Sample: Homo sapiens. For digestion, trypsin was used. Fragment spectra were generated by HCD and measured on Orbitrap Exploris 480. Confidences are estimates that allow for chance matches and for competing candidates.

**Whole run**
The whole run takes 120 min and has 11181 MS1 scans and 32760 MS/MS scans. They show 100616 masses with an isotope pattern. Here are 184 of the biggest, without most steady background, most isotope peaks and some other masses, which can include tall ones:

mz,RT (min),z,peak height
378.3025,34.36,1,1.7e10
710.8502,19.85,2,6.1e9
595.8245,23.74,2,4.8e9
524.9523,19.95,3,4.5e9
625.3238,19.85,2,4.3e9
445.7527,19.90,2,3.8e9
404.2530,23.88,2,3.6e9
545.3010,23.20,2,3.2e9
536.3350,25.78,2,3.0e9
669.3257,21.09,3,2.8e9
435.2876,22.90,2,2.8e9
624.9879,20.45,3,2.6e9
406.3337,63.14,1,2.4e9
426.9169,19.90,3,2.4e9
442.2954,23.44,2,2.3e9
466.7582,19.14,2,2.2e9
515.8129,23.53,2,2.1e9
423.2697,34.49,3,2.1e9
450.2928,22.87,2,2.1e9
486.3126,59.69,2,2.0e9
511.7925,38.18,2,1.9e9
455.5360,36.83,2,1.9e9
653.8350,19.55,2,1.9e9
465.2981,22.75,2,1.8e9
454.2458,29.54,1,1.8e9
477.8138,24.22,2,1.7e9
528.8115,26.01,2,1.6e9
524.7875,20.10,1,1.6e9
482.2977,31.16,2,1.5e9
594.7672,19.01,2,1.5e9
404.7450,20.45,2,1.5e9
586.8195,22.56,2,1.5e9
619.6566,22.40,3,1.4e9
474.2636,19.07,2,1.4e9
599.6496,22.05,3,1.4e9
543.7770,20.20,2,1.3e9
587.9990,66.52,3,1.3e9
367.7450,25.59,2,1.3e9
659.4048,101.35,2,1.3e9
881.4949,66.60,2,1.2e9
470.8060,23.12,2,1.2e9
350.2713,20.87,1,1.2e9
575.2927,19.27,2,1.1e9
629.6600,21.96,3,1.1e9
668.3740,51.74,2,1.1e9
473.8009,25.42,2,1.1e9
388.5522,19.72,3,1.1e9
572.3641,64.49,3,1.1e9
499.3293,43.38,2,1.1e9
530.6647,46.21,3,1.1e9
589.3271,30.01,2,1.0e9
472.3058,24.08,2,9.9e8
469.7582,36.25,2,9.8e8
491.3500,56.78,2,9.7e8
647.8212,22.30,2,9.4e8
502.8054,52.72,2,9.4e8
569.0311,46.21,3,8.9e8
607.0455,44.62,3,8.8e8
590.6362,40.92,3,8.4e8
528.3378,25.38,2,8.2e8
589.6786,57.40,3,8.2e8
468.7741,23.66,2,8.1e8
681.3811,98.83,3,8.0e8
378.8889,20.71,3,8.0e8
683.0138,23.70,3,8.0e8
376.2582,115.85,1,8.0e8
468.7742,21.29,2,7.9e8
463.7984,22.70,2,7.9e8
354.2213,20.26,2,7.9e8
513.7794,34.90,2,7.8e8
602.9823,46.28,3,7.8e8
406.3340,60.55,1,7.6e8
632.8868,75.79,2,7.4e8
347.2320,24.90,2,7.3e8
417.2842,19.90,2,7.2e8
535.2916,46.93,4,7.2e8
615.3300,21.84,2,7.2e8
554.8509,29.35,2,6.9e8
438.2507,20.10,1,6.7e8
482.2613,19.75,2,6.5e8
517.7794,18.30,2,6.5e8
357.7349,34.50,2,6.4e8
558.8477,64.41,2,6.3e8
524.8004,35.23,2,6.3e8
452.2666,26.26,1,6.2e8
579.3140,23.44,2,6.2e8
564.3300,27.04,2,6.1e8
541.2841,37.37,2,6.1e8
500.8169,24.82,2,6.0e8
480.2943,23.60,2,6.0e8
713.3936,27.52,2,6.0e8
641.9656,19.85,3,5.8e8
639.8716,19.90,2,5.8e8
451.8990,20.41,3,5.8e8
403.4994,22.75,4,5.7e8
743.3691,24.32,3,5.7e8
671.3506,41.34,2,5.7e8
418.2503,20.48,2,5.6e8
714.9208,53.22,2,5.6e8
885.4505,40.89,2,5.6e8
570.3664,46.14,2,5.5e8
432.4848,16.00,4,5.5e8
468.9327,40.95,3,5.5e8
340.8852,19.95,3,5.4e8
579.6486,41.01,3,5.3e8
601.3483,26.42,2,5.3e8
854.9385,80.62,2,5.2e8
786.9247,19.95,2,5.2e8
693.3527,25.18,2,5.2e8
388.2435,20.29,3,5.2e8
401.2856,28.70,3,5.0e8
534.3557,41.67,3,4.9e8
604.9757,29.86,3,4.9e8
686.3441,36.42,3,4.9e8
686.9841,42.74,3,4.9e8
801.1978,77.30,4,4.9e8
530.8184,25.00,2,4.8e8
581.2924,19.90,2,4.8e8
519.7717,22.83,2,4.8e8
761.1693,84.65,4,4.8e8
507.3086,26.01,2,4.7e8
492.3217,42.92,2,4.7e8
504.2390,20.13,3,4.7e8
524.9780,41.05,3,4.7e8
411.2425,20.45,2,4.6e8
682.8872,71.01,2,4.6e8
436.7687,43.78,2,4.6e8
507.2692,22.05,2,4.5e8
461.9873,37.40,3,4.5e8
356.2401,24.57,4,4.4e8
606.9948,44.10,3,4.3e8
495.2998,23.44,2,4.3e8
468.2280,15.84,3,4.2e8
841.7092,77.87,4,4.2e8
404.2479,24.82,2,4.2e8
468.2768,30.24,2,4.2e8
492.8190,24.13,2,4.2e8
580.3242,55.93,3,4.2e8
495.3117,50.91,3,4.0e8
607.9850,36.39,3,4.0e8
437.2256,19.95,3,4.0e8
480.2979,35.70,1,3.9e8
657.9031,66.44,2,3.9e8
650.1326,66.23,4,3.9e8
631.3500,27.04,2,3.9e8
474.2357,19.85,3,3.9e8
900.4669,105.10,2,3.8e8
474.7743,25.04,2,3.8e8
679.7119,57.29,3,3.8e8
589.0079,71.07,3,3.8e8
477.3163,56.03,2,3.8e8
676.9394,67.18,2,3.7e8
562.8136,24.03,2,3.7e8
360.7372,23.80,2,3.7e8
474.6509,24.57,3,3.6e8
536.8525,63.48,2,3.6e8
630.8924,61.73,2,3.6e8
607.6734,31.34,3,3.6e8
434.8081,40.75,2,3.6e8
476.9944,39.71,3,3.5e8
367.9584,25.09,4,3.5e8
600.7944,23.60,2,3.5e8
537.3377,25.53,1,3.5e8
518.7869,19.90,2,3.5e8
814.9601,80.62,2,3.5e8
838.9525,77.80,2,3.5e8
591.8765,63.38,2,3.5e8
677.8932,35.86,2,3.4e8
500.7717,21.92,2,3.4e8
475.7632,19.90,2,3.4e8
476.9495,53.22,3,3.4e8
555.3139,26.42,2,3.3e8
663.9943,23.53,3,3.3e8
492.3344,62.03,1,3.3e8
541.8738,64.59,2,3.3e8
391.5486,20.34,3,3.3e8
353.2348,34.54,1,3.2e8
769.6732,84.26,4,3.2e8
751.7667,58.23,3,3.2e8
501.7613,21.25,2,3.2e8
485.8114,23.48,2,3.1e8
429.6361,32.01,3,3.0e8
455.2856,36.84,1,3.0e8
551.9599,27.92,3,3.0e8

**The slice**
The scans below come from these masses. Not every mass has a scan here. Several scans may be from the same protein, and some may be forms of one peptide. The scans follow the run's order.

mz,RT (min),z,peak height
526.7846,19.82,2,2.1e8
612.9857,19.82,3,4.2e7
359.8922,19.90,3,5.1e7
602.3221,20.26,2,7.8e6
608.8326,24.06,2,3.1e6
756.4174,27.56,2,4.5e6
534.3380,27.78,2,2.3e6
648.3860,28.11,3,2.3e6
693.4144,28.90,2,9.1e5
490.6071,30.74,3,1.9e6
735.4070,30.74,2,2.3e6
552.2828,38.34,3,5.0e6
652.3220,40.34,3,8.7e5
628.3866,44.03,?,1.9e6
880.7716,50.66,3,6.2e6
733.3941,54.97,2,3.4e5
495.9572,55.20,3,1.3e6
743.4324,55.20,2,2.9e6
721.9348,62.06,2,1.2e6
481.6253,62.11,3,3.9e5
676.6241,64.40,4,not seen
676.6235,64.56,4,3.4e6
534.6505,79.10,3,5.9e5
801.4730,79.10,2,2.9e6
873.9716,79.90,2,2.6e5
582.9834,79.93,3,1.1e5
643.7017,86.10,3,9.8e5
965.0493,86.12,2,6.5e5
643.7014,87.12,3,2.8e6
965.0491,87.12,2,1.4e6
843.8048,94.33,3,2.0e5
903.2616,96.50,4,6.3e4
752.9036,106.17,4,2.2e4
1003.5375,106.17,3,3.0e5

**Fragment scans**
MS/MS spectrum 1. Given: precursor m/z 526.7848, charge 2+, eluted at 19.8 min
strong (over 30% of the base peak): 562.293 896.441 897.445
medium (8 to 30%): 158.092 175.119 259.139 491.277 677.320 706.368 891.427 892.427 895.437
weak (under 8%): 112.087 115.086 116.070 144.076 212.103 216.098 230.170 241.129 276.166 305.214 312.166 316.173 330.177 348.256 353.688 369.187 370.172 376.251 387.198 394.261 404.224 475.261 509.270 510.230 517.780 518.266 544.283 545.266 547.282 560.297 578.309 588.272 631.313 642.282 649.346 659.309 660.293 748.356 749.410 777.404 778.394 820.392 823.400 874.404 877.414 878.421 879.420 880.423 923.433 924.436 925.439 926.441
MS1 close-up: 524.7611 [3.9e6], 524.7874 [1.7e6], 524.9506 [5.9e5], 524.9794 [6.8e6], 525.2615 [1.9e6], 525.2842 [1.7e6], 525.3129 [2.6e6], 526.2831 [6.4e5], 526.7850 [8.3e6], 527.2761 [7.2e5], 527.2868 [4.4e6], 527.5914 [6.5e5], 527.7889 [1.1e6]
Peptide candidates: {"[TMTpro]-AN[Deamidated]SAGATR": "confident"}
From: Gelsolin (GSN, P06396)
Interpreted peaks:
175.12  y1
276.17  y2
404.22  y4
475.26  y5
562.29  y6
677.32  y7
376.25  b1
491.28  b2
578.31  b3
649.35  b4
706.37  b5
777.40  b6
158.09  y1-NH3
259.14  y2-NH3
330.18  y3-NH3
387.20  y4-NH3
544.28  y6-H2O
545.27  y6-NH3
659.31  y7-H2O
660.29  y7-NH3
560.30  b3-H2O
348.26  a1
749.41  a6
517.78  parent-H2O^2+
216.10  internal-SAG
112.09  immonium R-NH3
305.21  cleaved tag

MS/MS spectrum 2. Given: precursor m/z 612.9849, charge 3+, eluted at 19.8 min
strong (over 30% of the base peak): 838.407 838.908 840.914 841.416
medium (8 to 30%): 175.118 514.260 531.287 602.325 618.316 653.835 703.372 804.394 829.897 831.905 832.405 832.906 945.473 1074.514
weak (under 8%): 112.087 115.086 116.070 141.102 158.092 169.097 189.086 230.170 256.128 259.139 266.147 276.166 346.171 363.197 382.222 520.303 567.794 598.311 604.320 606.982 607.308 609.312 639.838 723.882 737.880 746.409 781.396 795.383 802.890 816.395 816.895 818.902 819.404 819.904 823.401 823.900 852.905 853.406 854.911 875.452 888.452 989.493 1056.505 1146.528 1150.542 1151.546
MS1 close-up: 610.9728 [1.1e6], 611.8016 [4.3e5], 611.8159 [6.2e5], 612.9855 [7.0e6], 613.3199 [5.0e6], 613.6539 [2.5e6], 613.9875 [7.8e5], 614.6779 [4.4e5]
Peptide candidates: {"[TMTpro]-GGTSREGGQTAPASTR": "confident"}
From: Gelsolin (GSN, P06396)
Interpreted peaks:
175.12  y1
276.17  y2
363.20  y3
531.29  y5
266.15  y5^2+
602.33  y6
703.37  y7
888.45  y9
945.47  y10
1074.51  y11
520.30  b3
382.22  b5^2+
567.79  b9^2+
618.32  b10^2+
653.84  b11^2+
737.88  b13^2+
781.40  b14^2+
158.09  y1-NH3
259.14  y2-NH3
346.17  y3-NH3
514.26  y5-NH3
1056.51  y11-H2O
746.41  b5-NH3
875.45  b6-NH3
989.49  b8-NH3
609.31  b10-H2O^2+
823.40  b15-NH3^2+
606.98  parent-H2O^3+
607.31  parent-NH3^3+
256.13  internal-PAS
112.09  immonium R-NH3
823.90  b15-NH3^2+ 13C

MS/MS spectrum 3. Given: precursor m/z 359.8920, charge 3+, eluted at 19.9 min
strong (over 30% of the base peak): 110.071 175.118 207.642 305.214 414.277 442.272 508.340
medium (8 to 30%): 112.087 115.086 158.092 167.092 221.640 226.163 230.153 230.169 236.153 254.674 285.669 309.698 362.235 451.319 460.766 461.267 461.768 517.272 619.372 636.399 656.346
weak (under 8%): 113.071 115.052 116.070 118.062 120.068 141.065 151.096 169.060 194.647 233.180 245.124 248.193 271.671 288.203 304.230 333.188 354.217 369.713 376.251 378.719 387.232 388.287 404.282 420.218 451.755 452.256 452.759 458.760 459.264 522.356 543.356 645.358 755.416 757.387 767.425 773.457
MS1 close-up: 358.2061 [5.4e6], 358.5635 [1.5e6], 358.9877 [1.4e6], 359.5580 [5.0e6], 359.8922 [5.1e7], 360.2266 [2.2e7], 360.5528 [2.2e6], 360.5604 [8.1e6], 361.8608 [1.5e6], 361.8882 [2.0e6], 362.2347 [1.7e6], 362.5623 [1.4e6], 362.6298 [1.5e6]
Peptide candidates: {"SRVVQGK[TMTpro]": "tentative"}
From: Gelsolin (GSN, P06396), if the peptide is right
Interpreted peaks:
451.32  y1
226.16  y1^2+
508.34  y2
254.67  y2^2+
636.40  y3
442.27  b4
221.64  b4^2+
285.67  b5^2+
619.37  y3-NH3
354.22  parent-NH3^3+
112.09  immonium R-NH3
305.21  cleaved tag

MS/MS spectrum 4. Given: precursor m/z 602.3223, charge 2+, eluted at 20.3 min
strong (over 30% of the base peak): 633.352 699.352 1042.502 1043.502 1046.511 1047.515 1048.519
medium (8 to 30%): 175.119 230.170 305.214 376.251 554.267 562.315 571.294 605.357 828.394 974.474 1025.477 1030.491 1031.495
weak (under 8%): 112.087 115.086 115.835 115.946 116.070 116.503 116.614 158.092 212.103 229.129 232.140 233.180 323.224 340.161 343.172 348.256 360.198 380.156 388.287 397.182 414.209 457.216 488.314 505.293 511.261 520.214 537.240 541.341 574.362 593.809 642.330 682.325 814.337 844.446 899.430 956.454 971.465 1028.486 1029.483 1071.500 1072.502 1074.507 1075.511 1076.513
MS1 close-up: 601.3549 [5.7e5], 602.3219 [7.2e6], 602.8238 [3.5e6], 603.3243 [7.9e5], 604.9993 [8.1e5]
Peptide candidates: {"[TMTpro]-AEGAPNQGR": "confident"}
From: Ribosome-binding protein 1 (RRBP1, Q9P2E9)
Interpreted peaks:
175.12  y1
232.14  y2
360.20  y3
571.29  y5
642.33  y6
699.35  y7
828.39  y8
376.25  b1
505.29  b2
562.32  b3
633.35  b4
844.45  b6
158.09  y1-NH3
343.17  y3-NH3
457.22  y4-NH3
554.27  y5-NH3
682.33  y7-NH3
348.26  a1
605.36  a4
593.81  parent-NH3^2+
340.16  internal-PNQ
397.18  internal-PNQG
112.09  immonium R-NH3
305.21  cleaved tag

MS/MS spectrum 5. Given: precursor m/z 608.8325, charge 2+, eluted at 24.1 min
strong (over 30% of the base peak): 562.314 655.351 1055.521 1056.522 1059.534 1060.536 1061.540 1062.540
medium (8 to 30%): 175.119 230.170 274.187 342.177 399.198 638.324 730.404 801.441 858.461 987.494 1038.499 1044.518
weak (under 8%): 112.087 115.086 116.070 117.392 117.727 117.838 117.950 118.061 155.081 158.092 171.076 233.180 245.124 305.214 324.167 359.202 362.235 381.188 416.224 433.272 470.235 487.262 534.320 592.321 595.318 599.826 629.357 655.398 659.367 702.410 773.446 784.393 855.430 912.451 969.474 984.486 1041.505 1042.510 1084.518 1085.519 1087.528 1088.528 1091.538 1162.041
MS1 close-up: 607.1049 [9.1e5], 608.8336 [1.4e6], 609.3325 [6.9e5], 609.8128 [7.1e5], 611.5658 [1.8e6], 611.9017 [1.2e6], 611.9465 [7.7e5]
Peptide candidates: {"[TMTpro]-GAEPAAGPSR": "confident"}
From: Rab11 family-interacting protein 5 (RAB11FIP5, Q9BXF6)
Interpreted peaks:
175.12  y1
359.20  y3
416.22  y4
487.26  y5
655.35  y7
784.39  y8
855.43  y9
362.24  b1
433.27  b2
562.31  b3
659.37  b4
730.40  b5
801.44  b6
858.46  b7
158.09  y1-NH3
245.12  y2-NH3
342.18  y3-NH3
399.20  y4-NH3
470.24  y5-NH3
638.32  y7-NH3
534.32  a3
702.41  a5
773.45  a6
599.83  parent-H2O^2+
112.09  immonium R-NH3
305.21  cleaved tag

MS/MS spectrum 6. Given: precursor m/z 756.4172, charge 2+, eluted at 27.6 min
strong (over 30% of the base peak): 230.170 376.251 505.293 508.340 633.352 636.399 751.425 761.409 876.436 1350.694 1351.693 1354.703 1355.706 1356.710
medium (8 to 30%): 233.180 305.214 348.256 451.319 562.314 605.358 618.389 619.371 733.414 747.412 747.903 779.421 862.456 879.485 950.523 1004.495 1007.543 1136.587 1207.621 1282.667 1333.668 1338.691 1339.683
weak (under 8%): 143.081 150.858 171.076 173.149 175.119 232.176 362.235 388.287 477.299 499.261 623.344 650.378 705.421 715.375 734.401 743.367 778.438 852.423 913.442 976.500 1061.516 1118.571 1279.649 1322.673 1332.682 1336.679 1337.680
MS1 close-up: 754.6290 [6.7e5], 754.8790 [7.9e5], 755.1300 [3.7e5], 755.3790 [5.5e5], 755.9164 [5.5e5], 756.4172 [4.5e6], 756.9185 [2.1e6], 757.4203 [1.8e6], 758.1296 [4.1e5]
Peptide candidates: {"[TMTpro]-AEGAQN[Deamidated]QGK[TMTpro]": "confident"}
From: Ribosome-binding protein 1 (RRBP1, Q9P2E9)
Interpreted peaks:
451.32  y1
508.34  y2
636.40  y3
751.43  y4
879.49  y5
950.52  y6
1007.54  y7
1136.59  y8
376.25  b1
505.29  b2
562.31  b3
633.35  b4
761.41  b5
876.44  b6
1004.50  b7
1061.52  b8
618.39  y3-H2O
619.37  y3-NH3
733.41  y4-H2O
734.40  y4-NH3
862.46  y5-NH3
1118.57  y8-H2O
348.26  a1
477.30  a2
605.36  a4
976.50  a7
747.41  parent-H2O^2+
747.90  parent-NH3^2+
305.21  cleaved tag

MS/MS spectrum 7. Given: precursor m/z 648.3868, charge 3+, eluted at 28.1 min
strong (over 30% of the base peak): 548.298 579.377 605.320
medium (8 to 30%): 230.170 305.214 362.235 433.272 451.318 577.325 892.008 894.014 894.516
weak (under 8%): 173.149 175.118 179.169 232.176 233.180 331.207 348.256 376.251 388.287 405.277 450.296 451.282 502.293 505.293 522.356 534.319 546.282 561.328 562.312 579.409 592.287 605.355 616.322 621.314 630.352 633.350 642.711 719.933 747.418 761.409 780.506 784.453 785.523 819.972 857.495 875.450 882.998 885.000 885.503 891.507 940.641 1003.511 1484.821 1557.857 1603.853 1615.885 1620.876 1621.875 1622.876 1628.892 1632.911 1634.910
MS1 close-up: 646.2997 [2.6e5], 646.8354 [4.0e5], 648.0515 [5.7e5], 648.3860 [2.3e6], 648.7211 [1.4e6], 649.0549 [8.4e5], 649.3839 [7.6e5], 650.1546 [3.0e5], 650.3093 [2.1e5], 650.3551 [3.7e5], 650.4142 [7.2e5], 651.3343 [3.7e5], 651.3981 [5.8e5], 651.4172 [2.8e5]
Against scan 6, the neutral mass is about 431.32 Da heavier. Shared peaks include scan 6's b1, b2, b3, b4, b5 and y1.
Peptide candidates: {"[TMTpro]-AEGAQNQGK[TMTpro]K[TMTpro]": "fairly confident"}
From: Ribosome-binding protein 1 (RRBP1, Q9P2E9)
Interpreted peaks:
451.32  y1
940.64  y3
719.93  y8^2+
784.45  y9^2+
376.25  b1
505.29  b2
562.31  b3
633.35  b4
761.41  b5
875.45  b6
1003.51  b7
348.26  a1
534.32  a3
605.36  a4
642.71  parent-NH3^3+
305.21  cleaved tag

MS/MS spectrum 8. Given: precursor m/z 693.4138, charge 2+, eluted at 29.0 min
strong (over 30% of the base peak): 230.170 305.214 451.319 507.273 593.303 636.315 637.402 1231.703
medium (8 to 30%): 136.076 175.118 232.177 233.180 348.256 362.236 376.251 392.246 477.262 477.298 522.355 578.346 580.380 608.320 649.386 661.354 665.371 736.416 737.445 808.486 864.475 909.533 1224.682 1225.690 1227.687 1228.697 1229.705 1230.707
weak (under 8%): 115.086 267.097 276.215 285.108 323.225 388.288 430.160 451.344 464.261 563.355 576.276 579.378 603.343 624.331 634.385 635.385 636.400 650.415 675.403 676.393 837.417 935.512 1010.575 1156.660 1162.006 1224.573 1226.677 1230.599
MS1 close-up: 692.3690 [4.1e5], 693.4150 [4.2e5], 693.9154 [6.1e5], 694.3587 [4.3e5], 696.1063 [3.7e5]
Peptide candidates: {"[TMTpro]-ATTASQAK[TMTpro]": "confident"}
From: Serpin H1 (SERPINH1, P50454)
Interpreted peaks:
451.32  y1
522.36  y2
650.42  y3
737.45  y4
808.49  y5
909.53  y6
1010.58  y7
376.25  b1
477.30  b2
578.35  b3
649.39  b4
736.42  b5
864.48  b6
935.51  b7
348.26  a1
305.21  cleaved tag

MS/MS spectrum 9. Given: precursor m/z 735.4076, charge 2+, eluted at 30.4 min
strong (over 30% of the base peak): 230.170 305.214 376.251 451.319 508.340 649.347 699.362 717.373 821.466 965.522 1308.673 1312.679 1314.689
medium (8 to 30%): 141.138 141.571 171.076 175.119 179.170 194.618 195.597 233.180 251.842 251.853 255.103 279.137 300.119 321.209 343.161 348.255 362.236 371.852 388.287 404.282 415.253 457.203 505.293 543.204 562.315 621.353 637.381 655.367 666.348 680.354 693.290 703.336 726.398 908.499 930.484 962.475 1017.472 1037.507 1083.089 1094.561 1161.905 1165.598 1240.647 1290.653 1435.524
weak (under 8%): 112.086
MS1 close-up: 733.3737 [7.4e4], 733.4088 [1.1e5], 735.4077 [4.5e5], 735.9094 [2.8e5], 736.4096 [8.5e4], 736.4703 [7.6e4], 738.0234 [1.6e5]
Peptide candidates: {"[TMTpro]-AEGSPSEGK[TMTpro]": "confident"}
From: Ribosome-binding protein 1 (RRBP1, Q9P2E9)
Interpreted peaks:
451.32  y1
508.34  y2
637.38  y3
821.47  y5
908.50  y6
965.52  y7
1094.56  y8
376.25  b1
505.29  b2
562.32  b3
649.35  b4
962.48  b7
348.26  a1
621.35  a4
726.40  parent-H2O^2+
305.21  cleaved tag

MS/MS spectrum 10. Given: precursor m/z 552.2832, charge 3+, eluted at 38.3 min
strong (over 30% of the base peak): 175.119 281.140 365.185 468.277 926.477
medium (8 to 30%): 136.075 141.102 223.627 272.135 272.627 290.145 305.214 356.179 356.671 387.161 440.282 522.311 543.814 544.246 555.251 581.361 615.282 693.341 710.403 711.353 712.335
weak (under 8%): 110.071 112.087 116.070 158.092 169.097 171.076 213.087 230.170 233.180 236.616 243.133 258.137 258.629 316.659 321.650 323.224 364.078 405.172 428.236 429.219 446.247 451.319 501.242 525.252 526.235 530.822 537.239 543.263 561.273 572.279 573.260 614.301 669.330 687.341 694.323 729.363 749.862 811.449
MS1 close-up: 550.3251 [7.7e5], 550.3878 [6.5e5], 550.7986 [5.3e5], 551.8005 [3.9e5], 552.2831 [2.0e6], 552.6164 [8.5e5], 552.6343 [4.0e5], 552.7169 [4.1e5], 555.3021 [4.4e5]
Peptide candidates: {"[TMTpro]-YIETDPAN[Deamidated]RDR": "confident"}
From: Gelsolin (GSN, P06396)
Interpreted peaks:
175.12  y1
290.15  y2
446.25  y3
223.63  y3^2+
561.27  y4
281.14  y4^2+
316.66  y5^2+
729.36  y6
365.19  y6^2+
468.28  b1
581.36  b2
710.40  b3
811.45  b4
926.48  b5
158.09  y1-NH3
272.14  y2-H2O
428.24  y3-H2O
429.22  y3-NH3
543.26  y4-H2O
544.25  y4-NH3
272.63  y4-NH3^2+
614.30  y5-H2O
615.28  y5-NH3
711.35  y6-H2O
712.34  y6-NH3
356.18  y6-H2O^2+
356.67  y6-NH3^2+
440.28  a1
141.10  internal-PA-CO
169.10  internal-PA
213.09  internal-DP
243.13  internal-IE
387.16  internal-N[Deamidated]RD
555.25  internal-PAN[Deamidated]RD
112.09  immonium R-NH3
136.08  immonium Y
305.21  cleaved tag

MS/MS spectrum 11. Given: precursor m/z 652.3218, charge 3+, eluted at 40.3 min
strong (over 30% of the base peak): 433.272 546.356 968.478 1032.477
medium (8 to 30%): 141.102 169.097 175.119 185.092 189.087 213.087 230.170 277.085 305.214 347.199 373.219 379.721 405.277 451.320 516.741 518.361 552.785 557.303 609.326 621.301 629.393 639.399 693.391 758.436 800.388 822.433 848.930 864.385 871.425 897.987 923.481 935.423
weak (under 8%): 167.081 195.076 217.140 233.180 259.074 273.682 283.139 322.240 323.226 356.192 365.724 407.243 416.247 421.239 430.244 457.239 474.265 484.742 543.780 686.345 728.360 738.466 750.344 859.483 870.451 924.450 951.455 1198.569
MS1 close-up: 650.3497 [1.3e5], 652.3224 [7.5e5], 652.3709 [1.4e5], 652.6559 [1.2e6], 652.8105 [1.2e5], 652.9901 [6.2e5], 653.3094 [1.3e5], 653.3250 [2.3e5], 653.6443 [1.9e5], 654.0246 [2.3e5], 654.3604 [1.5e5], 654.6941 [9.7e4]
Peptide candidates: {"[TMTpro]-QLM[Oxidation]ETPANEM[Oxidation]TPTR": "confident"}
From: Cytosol aminopeptidase (LAP3, P28838)
Interpreted peaks:
175.12  y1
373.22  y3
474.27  y4
621.30  y5
750.34  y6
864.39  y7
935.42  y8
1032.48  y9
516.74  y9^2+
433.27  b1
546.36  b2
693.39  b3
822.43  b4
923.48  b5
356.19  y3-NH3
457.24  y4-NH3
557.30  y5-CH4SO
686.35  y6-CH4SO
800.39  y7-CH4SO
871.43  y8-CH4SO
968.48  y9-CH4SO
484.74  y9-CH4SO^2+
1198.57  y11-CH4SO
629.39  b3-CH4SO
758.44  b4-CH4SO
859.48  b5-CH4SO
405.28  a1
518.36  a2
141.10  internal-PA-CO
169.10  internal-PA
259.07  internal-M[Oxidation]E-H2O
277.09  internal-M[Oxidation]E
283.14  internal-PAN
305.21  cleaved tag

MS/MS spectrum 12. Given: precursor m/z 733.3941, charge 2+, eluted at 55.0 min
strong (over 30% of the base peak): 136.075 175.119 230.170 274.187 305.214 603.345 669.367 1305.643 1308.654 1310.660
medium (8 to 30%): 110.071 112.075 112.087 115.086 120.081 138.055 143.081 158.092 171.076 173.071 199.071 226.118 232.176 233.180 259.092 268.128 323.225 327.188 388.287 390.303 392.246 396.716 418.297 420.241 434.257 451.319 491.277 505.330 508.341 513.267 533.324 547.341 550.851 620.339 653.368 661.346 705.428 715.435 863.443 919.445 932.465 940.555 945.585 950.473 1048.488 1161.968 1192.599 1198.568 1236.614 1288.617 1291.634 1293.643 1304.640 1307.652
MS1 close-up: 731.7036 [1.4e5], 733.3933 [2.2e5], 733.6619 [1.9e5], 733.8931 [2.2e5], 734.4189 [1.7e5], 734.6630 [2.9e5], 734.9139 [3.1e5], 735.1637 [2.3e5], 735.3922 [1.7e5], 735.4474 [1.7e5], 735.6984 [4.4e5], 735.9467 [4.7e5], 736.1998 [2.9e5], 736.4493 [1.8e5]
Peptide candidates: {"[TMTpro]-IENSDSLEVR": "confident"}
From: Hemicentin-1 (HMCN1, Q96RW7)
Interpreted peaks:
175.12  y1
274.19  y2
603.35  y5
919.45  y8
1048.49  y9
418.30  b1
547.34  b2
863.44  b5
950.47  b6
1192.60  b8
158.09  y1-NH3
932.47  b6-H2O
390.30  a1
112.09  immonium R-NH3
305.21  cleaved tag

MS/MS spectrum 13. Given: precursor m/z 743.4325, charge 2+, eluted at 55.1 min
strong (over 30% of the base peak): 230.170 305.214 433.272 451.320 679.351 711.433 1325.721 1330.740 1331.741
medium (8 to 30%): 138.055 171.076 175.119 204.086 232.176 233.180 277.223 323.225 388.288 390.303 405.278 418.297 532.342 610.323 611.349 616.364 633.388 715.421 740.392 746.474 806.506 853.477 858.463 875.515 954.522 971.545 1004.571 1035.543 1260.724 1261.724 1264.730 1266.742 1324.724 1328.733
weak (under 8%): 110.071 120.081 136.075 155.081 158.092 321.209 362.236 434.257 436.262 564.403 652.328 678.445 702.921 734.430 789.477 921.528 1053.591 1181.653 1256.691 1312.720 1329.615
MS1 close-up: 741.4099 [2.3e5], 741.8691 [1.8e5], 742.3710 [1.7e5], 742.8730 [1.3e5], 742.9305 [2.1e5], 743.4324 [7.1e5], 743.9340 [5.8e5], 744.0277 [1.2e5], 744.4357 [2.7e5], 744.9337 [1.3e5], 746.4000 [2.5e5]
Peptide candidates: {"[TMTpro]-QVTLEC[Carbamidomethyl]K[TMTpro]": "confident"}
From: Hemicentin-1 (HMCN1, Q96RW7)
Interpreted peaks:
451.32  y1
611.35  y2
740.39  y3
853.48  y4
954.52  y5
1053.59  y6
433.27  b1
532.34  b2
633.39  b3
746.47  b4
875.52  b5
1035.54  b6
616.36  b3-NH3
405.28  a1
734.43  parent-H2O^2+
305.21  cleaved tag

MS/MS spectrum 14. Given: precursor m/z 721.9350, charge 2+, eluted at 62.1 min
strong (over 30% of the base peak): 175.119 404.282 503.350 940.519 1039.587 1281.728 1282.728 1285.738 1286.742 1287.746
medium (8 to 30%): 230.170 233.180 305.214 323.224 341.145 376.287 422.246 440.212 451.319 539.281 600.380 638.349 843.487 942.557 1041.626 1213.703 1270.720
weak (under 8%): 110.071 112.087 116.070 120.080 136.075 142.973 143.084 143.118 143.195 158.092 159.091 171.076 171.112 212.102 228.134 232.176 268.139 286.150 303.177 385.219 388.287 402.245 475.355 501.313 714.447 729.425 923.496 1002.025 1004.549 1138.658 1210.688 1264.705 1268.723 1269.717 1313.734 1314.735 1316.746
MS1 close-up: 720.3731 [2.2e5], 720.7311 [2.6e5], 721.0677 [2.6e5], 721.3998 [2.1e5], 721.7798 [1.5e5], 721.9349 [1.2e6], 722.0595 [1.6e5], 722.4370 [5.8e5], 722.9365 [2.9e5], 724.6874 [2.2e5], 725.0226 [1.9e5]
Peptide candidates: {"[TMTpro]-VVPNEVVVQR": "confident"}
From: Gelsolin (GSN, P06396)
Interpreted peaks:
175.12  y1
303.18  y2
402.25  y3
501.31  y4
600.38  y5
729.43  y6
940.52  y8
1039.59  y9
404.28  b1
503.35  b2
714.45  b4
843.49  b5
942.56  b6
1041.63  b7
158.09  y1-NH3
286.15  y2-NH3
385.22  y3-NH3
923.50  y8-NH3
376.29  a1
475.36  a2
341.15  internal-PNE
440.21  internal-VPNE
539.28  internal-PNEVV
638.35  internal-PNEVVV
112.09  immonium R-NH3
305.21  cleaved tag

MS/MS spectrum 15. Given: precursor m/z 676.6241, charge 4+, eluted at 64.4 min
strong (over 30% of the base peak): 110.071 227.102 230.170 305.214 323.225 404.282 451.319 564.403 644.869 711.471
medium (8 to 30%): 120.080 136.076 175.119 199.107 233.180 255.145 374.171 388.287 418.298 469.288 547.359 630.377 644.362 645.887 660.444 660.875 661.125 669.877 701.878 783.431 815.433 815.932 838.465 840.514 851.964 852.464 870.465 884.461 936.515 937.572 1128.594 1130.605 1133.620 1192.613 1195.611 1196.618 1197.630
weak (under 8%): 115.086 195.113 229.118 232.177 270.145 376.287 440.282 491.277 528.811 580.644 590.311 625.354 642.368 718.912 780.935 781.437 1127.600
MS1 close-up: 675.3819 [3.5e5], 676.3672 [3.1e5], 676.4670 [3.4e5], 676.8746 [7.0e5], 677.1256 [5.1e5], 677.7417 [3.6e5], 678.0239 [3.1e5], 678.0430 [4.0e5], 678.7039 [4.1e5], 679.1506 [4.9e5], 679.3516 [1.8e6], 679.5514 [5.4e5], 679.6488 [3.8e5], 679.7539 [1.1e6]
Peptide candidates: {"[TMTpro]-VPEARPNSM[Oxidation]VVEHPEFLK[TMTpro]": "fairly confident"}
From: Gelsolin (GSN, P06396)
Interpreted peaks:
451.32  y1
564.40  y2
711.47  y3
840.51  y4
937.57  y5
469.29  y5^2+
404.28  b1
630.38  b3
815.43  b12^2+
528.81  y6-H2O^2+
376.29  a1
374.17  internal-PEF
110.07  immonium H
120.08  immonium F
305.21  cleaved tag

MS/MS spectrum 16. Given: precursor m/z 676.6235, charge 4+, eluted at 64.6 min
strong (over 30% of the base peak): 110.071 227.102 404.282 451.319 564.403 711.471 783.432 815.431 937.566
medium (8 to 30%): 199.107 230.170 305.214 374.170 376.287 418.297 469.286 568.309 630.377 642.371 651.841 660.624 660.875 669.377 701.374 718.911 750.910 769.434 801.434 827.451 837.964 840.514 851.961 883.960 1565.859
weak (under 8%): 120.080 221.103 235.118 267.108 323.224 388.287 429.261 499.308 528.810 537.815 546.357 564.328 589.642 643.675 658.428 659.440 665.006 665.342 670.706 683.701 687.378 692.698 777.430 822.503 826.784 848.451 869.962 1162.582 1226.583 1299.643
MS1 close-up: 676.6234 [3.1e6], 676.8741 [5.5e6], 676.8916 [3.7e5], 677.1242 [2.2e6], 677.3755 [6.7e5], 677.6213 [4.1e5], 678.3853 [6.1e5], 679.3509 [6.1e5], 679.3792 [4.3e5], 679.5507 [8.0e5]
The same precursor as scan 15 and at about the same time. Recurring here: that scan's b3, b12^2+, y1, y2, y3, y4, y5 and y5^2+.
Peptide candidates: {"[TMTpro]-VPEARPNSM[Oxidation]VVEHPEFLK[TMTpro]": "confident"}
From: Gelsolin (GSN, P06396)
Interpreted peaks:
451.32  y1
564.40  y2
711.47  y3
840.51  y4
937.57  y5
469.29  y5^2+
537.82  y6^2+
404.28  b1
630.38  b3
429.26  b5^2+
651.84  b9^2+
701.37  b10^2+
750.91  b11^2+
815.43  b12^2+
883.96  b13^2+
589.64  b13^3+
665.01  b15^3+
822.50  y4-H2O
528.81  y6-H2O^2+
1565.86  b12-CH4SO
376.29  a1
660.62  parent-CH4SO^4+
199.11  internal-PE-CO
227.10  internal-PE
235.12  internal-HP
267.11  internal-EH
374.17  internal-PEF
110.07  immonium H
120.08  immonium F
305.21  cleaved tag
660.88  parent-CH4SO^4+ 13C
665.34  b15^3+ 13C

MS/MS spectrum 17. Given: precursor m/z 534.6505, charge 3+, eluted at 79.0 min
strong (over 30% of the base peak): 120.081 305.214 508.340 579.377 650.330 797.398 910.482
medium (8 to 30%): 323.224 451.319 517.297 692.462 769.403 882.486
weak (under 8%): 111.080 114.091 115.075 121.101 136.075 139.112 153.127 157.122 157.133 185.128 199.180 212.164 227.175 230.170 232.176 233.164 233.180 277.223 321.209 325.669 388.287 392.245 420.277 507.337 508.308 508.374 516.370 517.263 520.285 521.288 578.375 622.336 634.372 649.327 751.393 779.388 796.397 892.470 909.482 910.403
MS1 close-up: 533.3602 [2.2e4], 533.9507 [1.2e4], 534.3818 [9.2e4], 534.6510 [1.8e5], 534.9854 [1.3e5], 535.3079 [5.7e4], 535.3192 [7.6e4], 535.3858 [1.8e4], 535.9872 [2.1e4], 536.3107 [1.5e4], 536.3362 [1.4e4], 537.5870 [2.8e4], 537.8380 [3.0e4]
Peptide candidates: {"[TMTpro]-SEEFLIAGK[TMTpro]": "confident"}
From: Metalloproteinase inhibitor 1 (TIMP1, P01033)
Interpreted peaks:
451.32  y1
508.34  y2
579.38  y3
692.46  y4
392.25  b1
521.29  b2
650.33  b3
797.40  b4
910.48  b5
779.39  b4-H2O
892.47  b5-H2O
622.34  a3
769.40  a4
882.49  a5
157.13  internal-IA-CO
185.13  internal-IA
199.18  internal-LI-CO
227.18  internal-LI
120.08  immonium F
305.21  cleaved tag

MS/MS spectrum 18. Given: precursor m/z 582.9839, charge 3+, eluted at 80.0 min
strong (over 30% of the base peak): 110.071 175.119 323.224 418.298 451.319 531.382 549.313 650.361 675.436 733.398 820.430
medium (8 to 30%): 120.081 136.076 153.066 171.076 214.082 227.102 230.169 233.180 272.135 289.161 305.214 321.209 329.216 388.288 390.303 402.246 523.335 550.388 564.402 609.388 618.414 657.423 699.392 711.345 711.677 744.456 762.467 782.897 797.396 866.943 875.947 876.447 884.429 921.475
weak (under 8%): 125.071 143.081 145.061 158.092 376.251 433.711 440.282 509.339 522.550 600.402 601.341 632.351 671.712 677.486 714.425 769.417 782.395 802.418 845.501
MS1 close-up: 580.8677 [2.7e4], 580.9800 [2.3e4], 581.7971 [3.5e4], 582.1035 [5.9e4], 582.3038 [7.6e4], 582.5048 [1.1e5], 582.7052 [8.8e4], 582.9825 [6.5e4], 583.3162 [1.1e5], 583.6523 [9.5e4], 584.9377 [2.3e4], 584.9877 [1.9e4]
Peptide candidates: {"[TMTpro]-LLSGSTSM[Oxidation]TFLNR": "confident"}
From: Hemicentin-1 (HMCN1, Q96RW7)
Interpreted peaks:
175.12  y1
289.16  y2
402.25  y3
549.31  y4
650.36  y5
797.40  y6
884.43  y7
418.30  b1
531.38  b2
618.41  b3
675.44  b4
762.47  b5
158.09  y1-NH3
272.14  y2-NH3
632.35  y5-H2O
733.40  y6-CH4SO
820.43  y7-CH4SO
433.71  y7-H2O^2+
921.48  y8-CH4SO
600.40  b3-H2O
657.42  b4-H2O
744.46  b5-H2O
845.50  b6-H2O
390.30  a1
145.06  internal-SG
120.08  immonium F
305.21  cleaved tag

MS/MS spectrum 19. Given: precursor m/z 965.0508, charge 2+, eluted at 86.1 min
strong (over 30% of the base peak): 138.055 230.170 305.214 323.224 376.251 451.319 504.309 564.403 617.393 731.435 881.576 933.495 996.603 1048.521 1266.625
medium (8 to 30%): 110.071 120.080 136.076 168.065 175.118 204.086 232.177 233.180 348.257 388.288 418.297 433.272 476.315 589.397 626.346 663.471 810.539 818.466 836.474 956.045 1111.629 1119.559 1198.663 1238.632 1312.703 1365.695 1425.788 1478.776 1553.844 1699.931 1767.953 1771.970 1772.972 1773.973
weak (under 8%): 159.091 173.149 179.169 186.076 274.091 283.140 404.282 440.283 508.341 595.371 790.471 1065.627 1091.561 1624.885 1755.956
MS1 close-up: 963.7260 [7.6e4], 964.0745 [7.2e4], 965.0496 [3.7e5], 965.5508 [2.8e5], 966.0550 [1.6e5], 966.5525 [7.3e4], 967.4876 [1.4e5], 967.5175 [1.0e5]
Peptide candidates: {"[TMTpro]-AGALNSN[Deamidated]DAFVLK[TMTpro]": "confident"}
From: Gelsolin (GSN, P06396)
Interpreted peaks:
451.32  y1
564.40  y2
663.47  y3
810.54  y4
881.58  y5
996.60  y6
1111.63  y7
1198.66  y8
1312.70  y9
1425.79  y10
1553.84  y12
376.25  b1
433.27  b2
504.31  b3
617.39  b4
731.44  b5
818.47  b6
933.50  b7
1048.52  b8
1119.56  b9
1266.63  b10
1365.70  b11
1478.78  b12
348.26  a1
476.32  a3
589.40  a4
790.47  a6
1091.56  a9
1238.63  a10
956.05  parent-H2O^2+
120.08  immonium F
305.21  cleaved tag

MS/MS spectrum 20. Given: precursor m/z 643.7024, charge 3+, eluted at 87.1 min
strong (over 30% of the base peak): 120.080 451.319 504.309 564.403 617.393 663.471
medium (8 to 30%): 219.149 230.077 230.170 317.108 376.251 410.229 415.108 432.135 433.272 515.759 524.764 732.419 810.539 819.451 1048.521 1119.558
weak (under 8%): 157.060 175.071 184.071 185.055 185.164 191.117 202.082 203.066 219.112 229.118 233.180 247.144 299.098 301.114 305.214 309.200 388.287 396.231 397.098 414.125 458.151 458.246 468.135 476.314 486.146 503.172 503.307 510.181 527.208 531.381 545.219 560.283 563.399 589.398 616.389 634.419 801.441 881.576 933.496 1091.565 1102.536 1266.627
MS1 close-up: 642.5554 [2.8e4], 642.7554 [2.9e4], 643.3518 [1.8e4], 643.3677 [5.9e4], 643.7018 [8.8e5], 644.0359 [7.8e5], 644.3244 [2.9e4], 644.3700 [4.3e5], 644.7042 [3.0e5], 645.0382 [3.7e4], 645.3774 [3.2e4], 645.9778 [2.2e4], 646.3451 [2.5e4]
The same neutral mass as scan 19, at another charge. A modification may sit on another residue here, which would move the fragments between the two sites. The peaks in common include scan 19's b8, b9, b10, y1, y2, y3, y4 and y5.
Peptide candidates: {"[TMTpro]-AGALN[Deamidated]SNDAFVLK[TMTpro]": "confident"}
From: Gelsolin (GSN, P06396)
Interpreted peaks:
451.32  y1
564.40  y2
663.47  y3
810.54  y4
881.58  y5
376.25  b1
433.27  b2
504.31  b3
617.39  b4
732.42  b5
819.45  b6
933.50  b7
1048.52  b8
1119.56  b9
1266.63  b10
801.44  b6-H2O
1102.54  b9-NH3
476.31  a3
589.40  a4
1091.57  a9
175.07  internal-N[Deamidated]S-CO
184.07  internal-SN-H2O
185.06  internal-N[Deamidated]S-H2O
191.12  internal-AF-CO
202.08  internal-SN
203.07  internal-N[Deamidated]S
219.11  internal-AF
219.15  internal-FV-CO
229.12  internal-LN[Deamidated]
230.08  internal-ND
247.14  internal-FV
299.10  internal-N[Deamidated]SN-H2O
301.11  internal-NDA
317.11  internal-N[Deamidated]SN
432.14  internal-N[Deamidated]SND
120.08  immonium F
305.21  cleaved tag

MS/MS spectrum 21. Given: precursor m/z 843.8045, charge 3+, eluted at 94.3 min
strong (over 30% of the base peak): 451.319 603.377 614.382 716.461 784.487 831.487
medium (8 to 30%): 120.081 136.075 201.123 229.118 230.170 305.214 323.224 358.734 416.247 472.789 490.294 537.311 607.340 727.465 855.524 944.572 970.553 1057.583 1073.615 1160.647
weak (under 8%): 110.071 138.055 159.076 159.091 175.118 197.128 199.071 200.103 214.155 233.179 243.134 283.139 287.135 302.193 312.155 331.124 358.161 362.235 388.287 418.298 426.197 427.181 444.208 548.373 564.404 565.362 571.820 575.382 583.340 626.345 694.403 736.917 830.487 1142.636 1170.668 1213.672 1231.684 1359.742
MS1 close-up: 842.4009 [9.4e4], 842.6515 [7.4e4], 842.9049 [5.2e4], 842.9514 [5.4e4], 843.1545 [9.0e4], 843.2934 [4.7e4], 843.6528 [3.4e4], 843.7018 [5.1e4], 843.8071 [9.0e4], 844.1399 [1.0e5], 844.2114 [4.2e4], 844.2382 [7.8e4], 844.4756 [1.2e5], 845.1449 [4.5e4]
Peptide candidates: {"[TMTpro]-GQIIDIESAQISDAGIYK[TMTpro]": "confident"}
From: Hemicentin-1 (HMCN1, Q96RW7)
Interpreted peaks:
451.32  y1
614.38  y2
727.47  y3
784.49  y4
855.52  y5
970.55  y6
1057.58  y7
1170.67  y8
362.24  b1
490.29  b2
603.38  b3
716.46  b4
831.49  b5
944.57  b6
1073.62  b7
1160.65  b8
1231.68  b9
1359.74  b10
1142.64  b8-H2O
1213.67  b9-H2O
575.38  a3
159.08  internal-SA
200.10  internal-AQ
201.12  internal-IS
229.12  internal-ID
243.13  internal-IE
287.14  internal-SAQ
331.12  internal-SDAG
358.16  internal-DIE
444.21  internal-QISD
136.08  immonium Y
305.21  cleaved tag

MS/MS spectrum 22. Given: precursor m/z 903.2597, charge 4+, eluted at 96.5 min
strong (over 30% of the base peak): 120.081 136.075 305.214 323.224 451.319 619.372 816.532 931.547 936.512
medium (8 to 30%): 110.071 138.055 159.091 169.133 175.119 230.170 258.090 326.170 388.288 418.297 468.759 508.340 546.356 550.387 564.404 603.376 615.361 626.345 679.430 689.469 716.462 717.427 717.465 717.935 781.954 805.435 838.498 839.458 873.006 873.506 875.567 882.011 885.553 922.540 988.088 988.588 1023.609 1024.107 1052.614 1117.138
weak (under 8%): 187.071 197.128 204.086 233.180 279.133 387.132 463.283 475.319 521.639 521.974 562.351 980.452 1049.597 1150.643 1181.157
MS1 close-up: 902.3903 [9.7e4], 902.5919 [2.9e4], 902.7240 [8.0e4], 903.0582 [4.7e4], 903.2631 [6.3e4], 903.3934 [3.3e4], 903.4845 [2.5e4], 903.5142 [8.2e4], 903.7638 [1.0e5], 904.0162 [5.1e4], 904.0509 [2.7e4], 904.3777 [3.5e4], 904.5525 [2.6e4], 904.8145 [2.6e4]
Peptide candidates: {"[TMTpro]-GLSQDK[TMTpro]PVEISVLAGEEVTLPC[Carbamidomethyl]EVK[TMTpro]": "confident"}
From: Hemicentin-1 (HMCN1, Q96RW7)
Interpreted peaks:
451.32  y1
550.39  y2
679.43  y3
839.46  y4
936.51  y5
468.76  y5^2+
1049.60  y6
1150.64  y7
475.32  b2
562.35  b3
805.44  b5
619.37  b6^2+
717.43  b8^2+
781.95  b9^2+
838.50  b10^2+
882.01  b11^2+
931.55  b12^2+
988.09  b13^2+
1023.61  b14^2+
1181.16  b17^2+
873.01  b11-H2O^2+
873.51  b11-NH3^2+
922.54  b12-H2O^2+
169.13  internal-PV-CO
187.07  internal-GE
197.13  internal-PV
258.09  internal-PC[Carbamidomethyl]
326.17  internal-PVE
387.13  internal-PC[Carbamidomethyl]E
305.21  cleaved tag
717.94  b8^2+ 13C
988.59  b13^2+ 13C
1024.11  b14^2+ 13C

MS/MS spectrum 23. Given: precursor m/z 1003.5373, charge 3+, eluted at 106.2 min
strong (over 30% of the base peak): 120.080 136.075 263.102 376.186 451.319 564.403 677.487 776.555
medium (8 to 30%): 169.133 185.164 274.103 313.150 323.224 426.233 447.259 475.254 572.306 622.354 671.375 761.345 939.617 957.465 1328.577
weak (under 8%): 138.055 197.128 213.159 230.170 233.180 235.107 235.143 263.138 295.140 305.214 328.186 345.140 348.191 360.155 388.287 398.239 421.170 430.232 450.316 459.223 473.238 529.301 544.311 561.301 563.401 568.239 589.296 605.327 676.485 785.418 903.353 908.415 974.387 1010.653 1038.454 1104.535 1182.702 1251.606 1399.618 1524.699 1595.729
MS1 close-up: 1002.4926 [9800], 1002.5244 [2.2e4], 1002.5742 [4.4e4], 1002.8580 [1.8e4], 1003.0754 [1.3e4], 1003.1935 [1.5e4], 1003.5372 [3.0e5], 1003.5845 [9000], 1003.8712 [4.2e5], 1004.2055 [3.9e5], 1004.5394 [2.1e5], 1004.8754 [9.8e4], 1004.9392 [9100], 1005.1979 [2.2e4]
Peptide candidates: {"FDLVPVPTNLYGDFFTGDAYVILK[TMTpro]": "confident"}
From: Gelsolin (GSN, P06396)
Interpreted peaks:
451.32  y1
564.40  y2
677.49  y3
776.56  y4
939.62  y5
1010.65  y6
1182.70  y8
263.10  b2
376.19  b3
475.25  b4
572.31  b5
671.38  b6
235.11  a2
348.19  a3
447.26  a4
544.31  a5
169.13  internal-VP-CO
185.16  internal-LV-CO
197.13  internal-VP
213.16  internal-LV
235.14  internal-YV-CO
263.14  internal-YV
274.10  internal-TGD
295.14  internal-PTN-H2O
313.15  internal-PTN
328.19  internal-DLV
345.14  internal-TGDA
421.17  internal-FTGD
426.23  internal-PTNL
589.30  internal-PTNLY
622.35  internal-PVPTNL
120.08  immonium F
136.08  immonium Y
305.21  cleaved tag

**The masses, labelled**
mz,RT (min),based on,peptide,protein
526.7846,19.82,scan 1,[TMTpro]-AN[Deamidated]SAGATR,GSN
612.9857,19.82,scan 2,[TMTpro]-GGTSREGGQTAPASTR,GSN
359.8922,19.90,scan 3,SRVVQGK[TMTpro] (uncertain),"GSN, if the peptide is right"
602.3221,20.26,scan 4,[TMTpro]-AEGAPNQGR,RRBP1
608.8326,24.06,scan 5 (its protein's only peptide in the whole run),[TMTpro]-GAEPAAGPSR,RAB11FIP5 (rests on one peptide)
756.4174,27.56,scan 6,[TMTpro]-AEGAQN[Deamidated]QGK[TMTpro],RRBP1
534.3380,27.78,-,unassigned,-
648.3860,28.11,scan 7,[TMTpro]-AEGAQNQGK[TMTpro]K[TMTpro],RRBP1
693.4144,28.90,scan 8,[TMTpro]-ATTASQAK[TMTpro],SERPINH1
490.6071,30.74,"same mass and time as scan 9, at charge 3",[TMTpro]-AEGSPSEGK[TMTpro],RRBP1
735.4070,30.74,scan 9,[TMTpro]-AEGSPSEGK[TMTpro],RRBP1
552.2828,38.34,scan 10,[TMTpro]-YIETDPAN[Deamidated]RDR,GSN
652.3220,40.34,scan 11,[TMTpro]-QLM[Oxidation]ETPANEM[Oxidation]TPTR,LAP3
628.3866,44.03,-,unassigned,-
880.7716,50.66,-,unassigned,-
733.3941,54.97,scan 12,[TMTpro]-IENSDSLEVR,HMCN1
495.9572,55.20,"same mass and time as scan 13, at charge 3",[TMTpro]-QVTLEC[Carbamidomethyl]K[TMTpro],HMCN1
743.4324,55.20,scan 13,[TMTpro]-QVTLEC[Carbamidomethyl]K[TMTpro],HMCN1
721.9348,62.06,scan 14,[TMTpro]-VVPNEVVVQR,GSN
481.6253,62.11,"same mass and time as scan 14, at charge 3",[TMTpro]-VVPNEVVVQR,GSN
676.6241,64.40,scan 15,[TMTpro]-VPEARPNSM[Oxidation]VVEHPEFLK[TMTpro],GSN
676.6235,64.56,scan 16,[TMTpro]-VPEARPNSM[Oxidation]VVEHPEFLK[TMTpro],GSN
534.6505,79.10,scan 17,[TMTpro]-SEEFLIAGK[TMTpro],TIMP1
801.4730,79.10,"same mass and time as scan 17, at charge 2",[TMTpro]-SEEFLIAGK[TMTpro],TIMP1
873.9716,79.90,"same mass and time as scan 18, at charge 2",[TMTpro]-LLSGSTSM[Oxidation]TFLNR,HMCN1
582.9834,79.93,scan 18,[TMTpro]-LLSGSTSM[Oxidation]TFLNR,HMCN1
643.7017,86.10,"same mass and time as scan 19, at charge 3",[TMTpro]-AGALNSN[Deamidated]DAFVLK[TMTpro],GSN
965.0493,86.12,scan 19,[TMTpro]-AGALNSN[Deamidated]DAFVLK[TMTpro],GSN
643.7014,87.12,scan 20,[TMTpro]-AGALN[Deamidated]SNDAFVLK[TMTpro],GSN
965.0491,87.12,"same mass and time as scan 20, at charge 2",[TMTpro]-AGALN[Deamidated]SNDAFVLK[TMTpro],GSN
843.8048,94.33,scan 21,[TMTpro]-GQIIDIESAQISDAGIYK[TMTpro],HMCN1
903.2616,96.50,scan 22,[TMTpro]-GLSQDK[TMTpro]PVEISVLAGEEVTLPC[Carbamidomethyl]EVK[TMTpro],HMCN1
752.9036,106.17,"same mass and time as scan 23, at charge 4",FDLVPVPTNLYGDFFTGDAYVILK[TMTpro],GSN
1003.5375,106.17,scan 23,FDLVPVPTNLYGDFFTGDAYVILK[TMTpro],GSN

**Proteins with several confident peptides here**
- Scans 1, 2, 10, 14, 15, 16, 19, 20 and 23: 7 peptides of Gelsolin (GSN, P06396). These scans cover residues 44-61, 76-99, 179-188, 549-564, 570-577, 585-597 and 730-740 of its 782 residues. Scan 3 may belong here too.
- Scans 4, 6, 7 and 9: 4 peptides of Ribosome-binding protein 1 (RRBP1, Q9P2E9). These scans cover residues 212-220, 262-271 and 570-578 of its 1410 residues.
- Scans 12, 13, 18, 21 and 22: 5 peptides of Hemicentin-1 (HMCN1, Q96RW7). These scans cover residues 1080-1104, 1960-1990, 3192-3201 and 3638-3644 of its 5635 residues.